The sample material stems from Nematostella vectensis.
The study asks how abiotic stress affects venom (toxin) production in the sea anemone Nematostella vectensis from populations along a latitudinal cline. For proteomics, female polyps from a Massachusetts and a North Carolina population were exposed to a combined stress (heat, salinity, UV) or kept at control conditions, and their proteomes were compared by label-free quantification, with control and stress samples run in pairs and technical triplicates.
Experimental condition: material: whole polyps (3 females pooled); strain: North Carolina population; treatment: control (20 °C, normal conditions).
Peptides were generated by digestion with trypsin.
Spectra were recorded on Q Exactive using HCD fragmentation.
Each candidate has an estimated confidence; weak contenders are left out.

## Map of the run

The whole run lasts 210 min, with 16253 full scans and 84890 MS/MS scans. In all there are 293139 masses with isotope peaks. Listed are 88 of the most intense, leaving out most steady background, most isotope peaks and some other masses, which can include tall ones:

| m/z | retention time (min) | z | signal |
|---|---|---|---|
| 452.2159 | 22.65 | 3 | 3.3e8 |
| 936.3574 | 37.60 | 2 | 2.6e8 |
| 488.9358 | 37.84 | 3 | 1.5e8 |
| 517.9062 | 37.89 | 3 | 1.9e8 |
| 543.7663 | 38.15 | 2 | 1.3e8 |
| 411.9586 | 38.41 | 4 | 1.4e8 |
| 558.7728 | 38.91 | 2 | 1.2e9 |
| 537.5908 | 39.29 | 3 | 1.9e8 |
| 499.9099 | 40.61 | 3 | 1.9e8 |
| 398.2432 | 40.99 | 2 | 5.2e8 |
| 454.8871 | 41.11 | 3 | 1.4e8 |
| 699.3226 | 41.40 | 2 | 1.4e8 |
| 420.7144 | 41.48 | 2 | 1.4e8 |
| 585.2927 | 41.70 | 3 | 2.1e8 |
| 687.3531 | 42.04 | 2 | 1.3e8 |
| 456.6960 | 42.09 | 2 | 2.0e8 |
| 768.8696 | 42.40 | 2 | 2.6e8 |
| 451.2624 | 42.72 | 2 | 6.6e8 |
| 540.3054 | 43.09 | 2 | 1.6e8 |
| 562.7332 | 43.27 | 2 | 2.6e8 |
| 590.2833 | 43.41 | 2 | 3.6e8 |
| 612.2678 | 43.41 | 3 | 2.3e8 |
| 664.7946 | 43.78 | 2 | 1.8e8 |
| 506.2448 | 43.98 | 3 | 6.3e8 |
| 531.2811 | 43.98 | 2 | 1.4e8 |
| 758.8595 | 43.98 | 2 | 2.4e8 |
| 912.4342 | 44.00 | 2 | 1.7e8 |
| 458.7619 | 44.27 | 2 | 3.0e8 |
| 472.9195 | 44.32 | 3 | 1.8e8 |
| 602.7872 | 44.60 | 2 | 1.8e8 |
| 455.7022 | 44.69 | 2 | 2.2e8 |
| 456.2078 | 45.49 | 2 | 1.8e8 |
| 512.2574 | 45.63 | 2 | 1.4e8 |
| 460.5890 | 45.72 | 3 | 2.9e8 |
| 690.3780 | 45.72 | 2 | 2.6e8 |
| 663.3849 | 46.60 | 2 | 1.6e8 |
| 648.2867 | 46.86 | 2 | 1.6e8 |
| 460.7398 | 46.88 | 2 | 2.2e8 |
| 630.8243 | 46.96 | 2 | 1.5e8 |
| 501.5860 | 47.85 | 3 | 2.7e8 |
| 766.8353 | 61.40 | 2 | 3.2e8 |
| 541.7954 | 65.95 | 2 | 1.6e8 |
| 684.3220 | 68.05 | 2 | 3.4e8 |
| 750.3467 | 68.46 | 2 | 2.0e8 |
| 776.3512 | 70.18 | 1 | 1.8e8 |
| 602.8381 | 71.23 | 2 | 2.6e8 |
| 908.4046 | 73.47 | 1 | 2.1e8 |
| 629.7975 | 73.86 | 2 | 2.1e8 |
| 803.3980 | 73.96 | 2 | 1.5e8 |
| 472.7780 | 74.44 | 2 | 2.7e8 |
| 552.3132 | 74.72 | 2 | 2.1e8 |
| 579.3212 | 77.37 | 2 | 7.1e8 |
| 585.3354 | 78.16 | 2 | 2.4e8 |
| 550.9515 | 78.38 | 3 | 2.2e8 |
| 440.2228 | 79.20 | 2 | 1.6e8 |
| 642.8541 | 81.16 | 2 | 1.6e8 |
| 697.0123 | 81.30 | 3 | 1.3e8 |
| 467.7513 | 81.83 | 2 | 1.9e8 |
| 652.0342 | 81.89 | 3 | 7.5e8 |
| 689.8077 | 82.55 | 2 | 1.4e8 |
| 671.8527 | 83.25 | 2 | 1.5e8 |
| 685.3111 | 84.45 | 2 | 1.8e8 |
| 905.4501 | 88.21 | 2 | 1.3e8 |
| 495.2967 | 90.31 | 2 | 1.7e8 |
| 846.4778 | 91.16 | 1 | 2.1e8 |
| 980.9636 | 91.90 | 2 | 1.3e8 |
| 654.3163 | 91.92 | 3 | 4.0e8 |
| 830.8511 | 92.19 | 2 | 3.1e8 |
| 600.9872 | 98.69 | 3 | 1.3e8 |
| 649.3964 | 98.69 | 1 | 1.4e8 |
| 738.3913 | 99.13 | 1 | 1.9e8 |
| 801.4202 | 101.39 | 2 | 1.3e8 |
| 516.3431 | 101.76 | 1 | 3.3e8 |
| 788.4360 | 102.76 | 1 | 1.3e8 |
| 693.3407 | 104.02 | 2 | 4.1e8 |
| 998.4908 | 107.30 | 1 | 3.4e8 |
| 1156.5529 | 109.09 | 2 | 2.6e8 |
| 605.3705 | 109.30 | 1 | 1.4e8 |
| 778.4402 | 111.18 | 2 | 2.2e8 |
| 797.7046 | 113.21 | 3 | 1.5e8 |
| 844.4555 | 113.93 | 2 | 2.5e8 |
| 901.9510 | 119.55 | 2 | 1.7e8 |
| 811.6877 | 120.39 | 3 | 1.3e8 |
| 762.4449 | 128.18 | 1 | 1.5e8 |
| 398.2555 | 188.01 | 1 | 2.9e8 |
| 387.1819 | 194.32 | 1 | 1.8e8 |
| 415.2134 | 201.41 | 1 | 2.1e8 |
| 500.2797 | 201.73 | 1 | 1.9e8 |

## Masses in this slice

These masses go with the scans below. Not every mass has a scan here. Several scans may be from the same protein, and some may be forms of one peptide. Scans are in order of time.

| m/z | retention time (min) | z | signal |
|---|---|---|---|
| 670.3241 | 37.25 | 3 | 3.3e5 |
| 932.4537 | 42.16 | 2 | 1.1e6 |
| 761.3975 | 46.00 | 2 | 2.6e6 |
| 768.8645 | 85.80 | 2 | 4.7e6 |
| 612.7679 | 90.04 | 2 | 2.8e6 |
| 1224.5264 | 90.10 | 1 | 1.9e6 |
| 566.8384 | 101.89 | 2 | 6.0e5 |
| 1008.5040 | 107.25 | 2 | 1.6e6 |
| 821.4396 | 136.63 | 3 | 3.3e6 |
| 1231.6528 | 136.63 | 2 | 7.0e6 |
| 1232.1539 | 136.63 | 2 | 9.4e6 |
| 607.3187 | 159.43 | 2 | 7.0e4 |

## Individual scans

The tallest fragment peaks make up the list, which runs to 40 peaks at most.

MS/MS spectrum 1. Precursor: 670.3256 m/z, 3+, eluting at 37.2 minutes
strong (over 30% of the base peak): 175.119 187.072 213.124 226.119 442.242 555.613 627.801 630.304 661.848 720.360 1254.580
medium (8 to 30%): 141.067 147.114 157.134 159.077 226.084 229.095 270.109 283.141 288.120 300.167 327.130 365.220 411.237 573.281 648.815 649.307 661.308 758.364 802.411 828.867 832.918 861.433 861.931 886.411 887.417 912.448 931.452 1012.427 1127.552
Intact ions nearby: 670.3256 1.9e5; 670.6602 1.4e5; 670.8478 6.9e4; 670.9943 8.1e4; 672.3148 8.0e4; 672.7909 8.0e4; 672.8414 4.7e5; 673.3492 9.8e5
Shortlist:
1) GETGPQGKP[+15.9949]GPTGAQGMP[+15.9949]GPR (65%)
From: Uncharacterized protein (NEMVEDRAFT_v1g205488, A7S1U6), if the peptide is right
Fragment assignments: 175.119 = y1, 442.242 = y4, 573.281 = y5, 630.304 = y6, 758.364 = y7, 886.411 = y9, 1254.580 = y13, 627.801 = y13++, 720.360 = y15++, 832.918 = y17++, 861.433 = y18++, 187.072 = b2, 288.120 = b3, 270.109 = b3-H2O, 327.130 = b4-H2O, 159.077 = a2, 226.119 = internal PQ, 283.141 = internal GPQ, 411.237 = internal PQGK, 861.931 = y18++ iso1, 887.417 = y9 iso1

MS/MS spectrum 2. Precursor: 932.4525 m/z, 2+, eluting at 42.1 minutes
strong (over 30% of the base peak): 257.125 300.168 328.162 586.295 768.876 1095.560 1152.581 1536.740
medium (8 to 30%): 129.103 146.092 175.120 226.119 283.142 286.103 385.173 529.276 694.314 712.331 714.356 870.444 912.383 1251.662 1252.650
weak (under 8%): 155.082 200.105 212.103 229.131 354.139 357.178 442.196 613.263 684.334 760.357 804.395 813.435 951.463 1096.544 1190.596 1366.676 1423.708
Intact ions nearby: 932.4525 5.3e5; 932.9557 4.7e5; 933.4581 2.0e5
Shortlist:
1) GAAGAP[+15.9949]GDVGPQGVQGP[+15.9949]P[+15.9949]GAR (75%)
From: Uncharacterized protein (NEMVEDRAFT_v1g205488, A7S1U6), if the peptide is right
Fragment assignments: 175.120 = y1, 529.276 = y5, 586.295 = y6, 714.356 = y7, 813.435 = y8, 870.444 = y9, 1095.560 = y11, 1152.581 = y12, 1251.662 = y13, 1366.676 = y14, 1423.708 = y15, 1536.740 = y16, 768.876 = y16++, 804.395 = y17++, 200.105 = b3, 257.125 = b4, 328.162 = b5, 613.263 = b8, 712.331 = b9, 229.131 = y2-NH3, 760.357 = y16-NH3++, 694.314 = b9-H2O, 300.168 = a5, 684.334 = a9, 155.082 = internal GP, 226.119 = internal PQ, 283.142 = internal GPQ, 286.103 = internal P[+15.9949]GD, 385.173 = internal P[+15.9949]GDV, 442.196 = internal P[+15.9949]GDVG

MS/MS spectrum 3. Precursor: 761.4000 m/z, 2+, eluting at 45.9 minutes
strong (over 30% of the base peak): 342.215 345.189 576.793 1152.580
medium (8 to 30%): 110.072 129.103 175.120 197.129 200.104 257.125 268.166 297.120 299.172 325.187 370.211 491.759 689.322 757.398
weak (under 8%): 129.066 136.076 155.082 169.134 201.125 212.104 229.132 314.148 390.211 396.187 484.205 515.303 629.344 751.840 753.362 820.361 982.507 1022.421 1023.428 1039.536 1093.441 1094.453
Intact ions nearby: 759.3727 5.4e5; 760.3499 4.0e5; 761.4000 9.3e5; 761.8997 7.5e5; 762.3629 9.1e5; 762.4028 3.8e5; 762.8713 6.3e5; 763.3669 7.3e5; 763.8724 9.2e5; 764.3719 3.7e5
Shortlist:
1) GAAGLP[+15.9949]GPQGANGIP[+15.9949]GR (75%)
From: Uncharacterized protein (NEMVEDRAFT_v1g205488, A7S1U6), if the peptide is right
Fragment assignments: 175.120 = y1, 345.189 = y3, 629.344 = y6, 757.398 = y8, 982.507 = y10, 491.759 = y10++, 1039.536 = y11, 1152.580 = y12, 576.793 = y12++, 129.066 = b2, 200.104 = b3, 257.125 = b4, 370.211 = b5, 229.132 = a4, 342.215 = a5, 155.082 = internal GP, 396.187 = internal P[+15.9949]GPQ

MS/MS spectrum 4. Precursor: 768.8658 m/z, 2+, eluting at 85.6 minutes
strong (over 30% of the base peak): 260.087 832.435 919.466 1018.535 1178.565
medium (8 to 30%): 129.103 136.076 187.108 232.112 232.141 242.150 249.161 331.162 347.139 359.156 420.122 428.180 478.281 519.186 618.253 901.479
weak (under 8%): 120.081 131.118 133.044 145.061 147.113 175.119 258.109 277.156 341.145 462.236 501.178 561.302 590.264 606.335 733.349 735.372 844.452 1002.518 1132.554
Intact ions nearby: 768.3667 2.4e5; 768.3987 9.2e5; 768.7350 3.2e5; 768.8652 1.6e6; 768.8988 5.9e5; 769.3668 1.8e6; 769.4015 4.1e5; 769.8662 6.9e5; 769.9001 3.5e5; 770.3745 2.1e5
Shortlist:
1) SGDVC[+57.0215]VSPEQFVGR (99%)
From: Uncharacterized protein (NEMVEDRAFT_v1g213955, A7SL33)
Fragment assignments: 175.119 = y1, 232.141 = y2, 478.281 = y4, 606.335 = y5, 735.372 = y6, 832.435 = y7, 919.466 = y8, 1018.535 = y9, 1178.565 = y10, 145.061 = b2, 260.087 = b3, 359.156 = b4, 519.186 = b5, 618.253 = b6, 341.145 = b4-H2O, 501.178 = b5-H2O, 331.162 = a4, 590.264 = a6, 187.108 = internal VS, 258.109 = internal EQ, 347.139 = internal C[+57.0215]VS, 120.081 = imm F, 133.044 = imm C(cam)
Another precursor seems to contribute: YLQETGPSVVWEK [z=2] - 147.113 = y1, 277.156 = b2, 462.236 = y3, 561.302 = y4, 844.452 = y7, 901.479 = y8

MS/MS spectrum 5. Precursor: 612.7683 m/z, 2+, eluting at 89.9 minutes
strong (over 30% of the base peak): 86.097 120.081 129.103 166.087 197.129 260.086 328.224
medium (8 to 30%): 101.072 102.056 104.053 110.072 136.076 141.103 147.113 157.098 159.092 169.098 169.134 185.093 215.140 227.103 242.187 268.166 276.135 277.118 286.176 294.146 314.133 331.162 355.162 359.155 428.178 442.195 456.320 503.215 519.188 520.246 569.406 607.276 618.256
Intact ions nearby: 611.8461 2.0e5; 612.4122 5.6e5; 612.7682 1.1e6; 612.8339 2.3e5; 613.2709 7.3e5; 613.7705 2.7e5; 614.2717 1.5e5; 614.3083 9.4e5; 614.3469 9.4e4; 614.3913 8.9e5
Compared with scan 4, this peptide measures about 312.20 Da lighter. Shared peaks include that scan's b3, b4, b5 and b6. Shifted by that mass: scan 4's y4 to 166.087 (y1 here), y5 to 294.146 (y2 here), y7 to 520.246 (y4 here), y8 to 607.276 (y5 here).
Shortlist:
1) SGDVC[+57.0215]VSPEQF (99%)
From: Uncharacterized protein (NEMVEDRAFT_v1g213955, A7SL33)
Fragment assignments: 166.087 = y1, 294.146 = y2, 520.246 = y4, 607.276 = y5, 260.086 = b3, 359.155 = b4, 519.188 = b5, 618.256 = b6, 276.135 = y2-H2O, 277.118 = y2-NH3, 503.215 = y4-NH3, 331.162 = a4, 314.133 = internal SPE, 355.162 = internal PEQ, 442.195 = internal SPEQ, 101.072 = imm Q, 102.056 = imm E, 120.081 = imm F

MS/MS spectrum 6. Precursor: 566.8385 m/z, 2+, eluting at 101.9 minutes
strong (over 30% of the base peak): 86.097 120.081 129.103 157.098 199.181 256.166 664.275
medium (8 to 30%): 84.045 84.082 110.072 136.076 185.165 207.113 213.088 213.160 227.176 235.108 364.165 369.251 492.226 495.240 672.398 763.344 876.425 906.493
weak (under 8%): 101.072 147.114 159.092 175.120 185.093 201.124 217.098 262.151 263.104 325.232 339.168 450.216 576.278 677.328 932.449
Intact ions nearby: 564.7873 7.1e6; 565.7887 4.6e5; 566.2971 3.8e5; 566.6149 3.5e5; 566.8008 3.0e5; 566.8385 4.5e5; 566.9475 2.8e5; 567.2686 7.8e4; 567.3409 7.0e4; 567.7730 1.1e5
Shortlist:
1) LLSFPSVIEK (90%)
From: ATPase ASNA1 homolog (v1g161623, A7RQM5)
Fragment assignments: 147.114 = y1, 672.398 = y6, 906.493 = y8, 227.176 = b2, 129.103 = y1-H2O, 199.181 = a2, 84.045 = imm E-H2O, 84.082 = imm K-NH3, 86.097 = imm L/I, 120.081 = imm F

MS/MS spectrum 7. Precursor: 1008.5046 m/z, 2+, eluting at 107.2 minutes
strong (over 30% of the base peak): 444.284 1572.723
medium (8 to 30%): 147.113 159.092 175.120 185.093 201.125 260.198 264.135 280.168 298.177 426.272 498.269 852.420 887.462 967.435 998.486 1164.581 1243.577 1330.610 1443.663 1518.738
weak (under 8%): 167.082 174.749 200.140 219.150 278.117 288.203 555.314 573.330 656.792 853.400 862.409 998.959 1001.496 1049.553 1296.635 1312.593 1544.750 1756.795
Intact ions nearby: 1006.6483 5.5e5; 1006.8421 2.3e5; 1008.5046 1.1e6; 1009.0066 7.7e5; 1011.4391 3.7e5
Shortlist:
1) [+42.0106]-AEVRPAADDFESLEPSIK (99%)
From: ATPase ASNA1 homolog (v1g161623, A7RQM5)
Fragment assignments: 147.113 = y1, 260.198 = y2, 444.284 = y4, 573.330 = y5, 1049.553 = y9, 1164.581 = y10, 1518.738 = y14, 887.462 = y16++, 498.269 = b4, 852.420 = b8, 967.435 = b9, 1243.577 = b11, 1330.610 = b12, 1443.663 = b13, 1572.723 = b14, 1756.795 = b16, 426.272 = y4-H2O, 555.314 = y5-H2O, 1312.593 = b12-H2O, 656.792 = b12-H2O++, 167.082 = internal PS-H2O, 185.093 = internal PS, 201.125 = internal SL, 280.168 = internal PSI-H2O, 298.177 = internal PSI

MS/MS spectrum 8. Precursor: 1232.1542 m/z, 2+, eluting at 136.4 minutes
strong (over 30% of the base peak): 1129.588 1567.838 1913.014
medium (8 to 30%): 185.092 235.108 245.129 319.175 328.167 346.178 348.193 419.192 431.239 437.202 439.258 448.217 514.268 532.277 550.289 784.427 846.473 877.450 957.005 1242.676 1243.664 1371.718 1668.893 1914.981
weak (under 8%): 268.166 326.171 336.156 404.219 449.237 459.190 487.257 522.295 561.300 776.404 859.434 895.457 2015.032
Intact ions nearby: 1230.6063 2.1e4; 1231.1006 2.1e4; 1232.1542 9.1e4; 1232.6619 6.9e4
Shortlist:
1) YALTTPFTPVELPADATLLESGR picked at isotope +1 (99%)
From: Uncharacterized protein (NEMVEDRAFT_v1g213955, A7SL33)
Fragment assignments: 319.175 = y3, 448.217 = y4, 561.300 = y5, 846.473 = y8, 1129.588 = y11, 1242.676 = y12, 1371.718 = y13, 1567.838 = y15, 784.427 = y15++, 1668.893 = y16, 1913.014 = y18, 957.005 = y18++, 235.108 = b2, 348.193 = b3, 449.237 = b4, 550.289 = b5, 895.457 = b8, 532.277 = b5-H2O, 776.404 = b7-H2O, 877.450 = b8-H2O, 522.295 = a5, 245.129 = internal PF, 326.171 = internal PVE, 328.167 = internal TPF-H2O, 346.178 = internal TPF, 439.258 = internal PVEL

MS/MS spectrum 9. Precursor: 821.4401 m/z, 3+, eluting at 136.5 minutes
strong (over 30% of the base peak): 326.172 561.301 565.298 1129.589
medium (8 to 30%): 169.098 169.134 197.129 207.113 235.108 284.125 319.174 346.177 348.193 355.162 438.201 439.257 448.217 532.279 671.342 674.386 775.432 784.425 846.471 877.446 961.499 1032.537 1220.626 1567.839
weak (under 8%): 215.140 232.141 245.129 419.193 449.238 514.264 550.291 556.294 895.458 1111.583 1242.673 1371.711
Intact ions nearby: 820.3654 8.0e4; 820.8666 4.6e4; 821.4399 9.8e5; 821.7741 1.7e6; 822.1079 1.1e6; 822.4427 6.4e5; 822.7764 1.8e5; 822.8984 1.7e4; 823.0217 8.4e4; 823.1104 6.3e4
Shortlist:
1) YALTTPFTPVELPADATLLESGR (99%)
From: Uncharacterized protein (NEMVEDRAFT_v1g213955, A7SL33)
Fragment assignments: 232.141 = y2, 319.174 = y3, 448.217 = y4, 561.301 = y5, 674.386 = y6, 775.432 = y7, 846.471 = y8, 961.499 = y9, 1032.537 = y10, 1129.589 = y11, 565.298 = y11++, 1242.673 = y12, 1371.711 = y13, 1567.839 = y15, 784.425 = y15++, 235.108 = b2, 348.193 = b3, 449.238 = b4, 550.291 = b5, 895.458 = b8, 1220.626 = b11, 1111.583 = y11-H2O, 556.294 = y11-H2O++, 532.279 = b5-H2O, 877.446 = b8-H2O, 207.113 = a2, 169.098 = internal PA, 169.134 = internal PV-CO, 197.129 = internal PV, 215.140 = internal LT, 245.129 = internal PF, 284.125 = internal PAD, 326.172 = internal PVE, 346.177 = internal TPF, 355.162 = internal PADA, 439.257 = internal PVEL, 671.342 = internal PFTPVE

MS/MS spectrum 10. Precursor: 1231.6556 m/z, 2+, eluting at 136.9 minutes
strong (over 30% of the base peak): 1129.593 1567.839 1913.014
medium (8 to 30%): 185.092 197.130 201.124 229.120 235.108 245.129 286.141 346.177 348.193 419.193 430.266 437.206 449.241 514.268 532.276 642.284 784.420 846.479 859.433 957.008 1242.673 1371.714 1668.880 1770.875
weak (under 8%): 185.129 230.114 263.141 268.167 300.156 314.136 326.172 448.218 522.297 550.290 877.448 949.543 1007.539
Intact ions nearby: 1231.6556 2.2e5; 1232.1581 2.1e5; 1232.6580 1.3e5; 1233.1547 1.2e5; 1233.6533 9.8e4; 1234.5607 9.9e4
The same neutral mass as scan 9, at another charge and at about the same time. The peaks in common include that scan's b5, y4, y8, y11, y12, y13, y15 and y15++.
Shortlist:
1) YALTTPFTPVELPADATLLESGR (99%)
From: Uncharacterized protein (NEMVEDRAFT_v1g213955, A7SL33)
Fragment assignments: 448.218 = y4, 846.479 = y8, 1129.593 = y11, 1242.673 = y12, 1371.714 = y13, 1567.839 = y15, 784.420 = y15++, 1668.880 = y16, 1913.014 = y18, 957.008 = y18++, 1007.539 = y19++, 235.108 = b2, 348.193 = b3, 449.241 = b4, 550.290 = b5, 532.276 = b5-H2O, 877.448 = b8-H2O, 522.297 = a5, 185.129 = internal AL, 197.130 = internal PV, 201.124 = internal VE-CO, 229.120 = internal VE, 245.129 = internal PF, 300.156 = internal TTP, 326.172 = internal PVE, 346.177 = internal TPF

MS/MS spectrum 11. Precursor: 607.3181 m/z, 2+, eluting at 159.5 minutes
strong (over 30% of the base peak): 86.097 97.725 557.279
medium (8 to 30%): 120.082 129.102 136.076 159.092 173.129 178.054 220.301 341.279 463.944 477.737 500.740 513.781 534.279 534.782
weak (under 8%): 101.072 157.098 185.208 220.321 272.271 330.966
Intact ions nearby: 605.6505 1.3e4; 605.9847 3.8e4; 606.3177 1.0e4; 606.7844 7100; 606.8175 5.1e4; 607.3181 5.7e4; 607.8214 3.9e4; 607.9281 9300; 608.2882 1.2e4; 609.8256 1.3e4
Shortlist: no reliable match

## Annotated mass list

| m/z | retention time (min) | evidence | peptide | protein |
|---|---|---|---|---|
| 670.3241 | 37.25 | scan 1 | GETGPQGKP[+15.9949]GPTGAQGMP[+15.9949]GPR (uncertain) | Uncharacterized protein (A7S1U6), if the peptide is right |
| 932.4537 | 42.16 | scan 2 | GAAGAP[+15.9949]GDVGPQGVQGP[+15.9949]P[+15.9949]GAR (uncertain) | Uncharacterized protein (A7S1U6), if the peptide is right |
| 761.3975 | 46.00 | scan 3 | GAAGLP[+15.9949]GPQGANGIP[+15.9949]GR (uncertain) | Uncharacterized protein (A7S1U6), if the peptide is right |
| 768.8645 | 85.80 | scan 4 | SGDVC[+57.0215]VSPEQFVGR | Uncharacterized protein (A7SL33) |
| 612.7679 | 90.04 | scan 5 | SGDVC[+57.0215]VSPEQF | Uncharacterized protein (A7SL33) |
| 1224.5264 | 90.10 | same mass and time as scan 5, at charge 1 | SGDVC[+57.0215]VSPEQF | Uncharacterized protein (A7SL33) |
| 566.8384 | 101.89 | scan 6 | LLSFPSVIEK | v1g161623 |
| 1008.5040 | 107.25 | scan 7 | [+42.0106]-AEVRPAADDFESLEPSIK | v1g161623 |
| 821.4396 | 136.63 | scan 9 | YALTTPFTPVELPADATLLESGR | Uncharacterized protein (A7SL33) |
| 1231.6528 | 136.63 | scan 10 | YALTTPFTPVELPADATLLESGR | Uncharacterized protein (A7SL33) |
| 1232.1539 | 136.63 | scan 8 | YALTTPFTPVELPADATLLESGR picked at isotope +1 | Uncharacterized protein (A7SL33) |
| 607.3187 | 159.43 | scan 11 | not assigned | - |

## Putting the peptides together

- Scans 4, 5, 8, 9 and 10: 3 peptides of Uncharacterized protein (NEMVEDRAFT_v1g213955, A7SL33). These scans cover residues 21-34 and 95-117 of its 206 residues.
- Scans 6 and 7: 2 peptides of ATPase ASNA1 homolog (v1g161623, A7RQM5). These scans cover residues 2-19 and 166-175 of its 334 residues.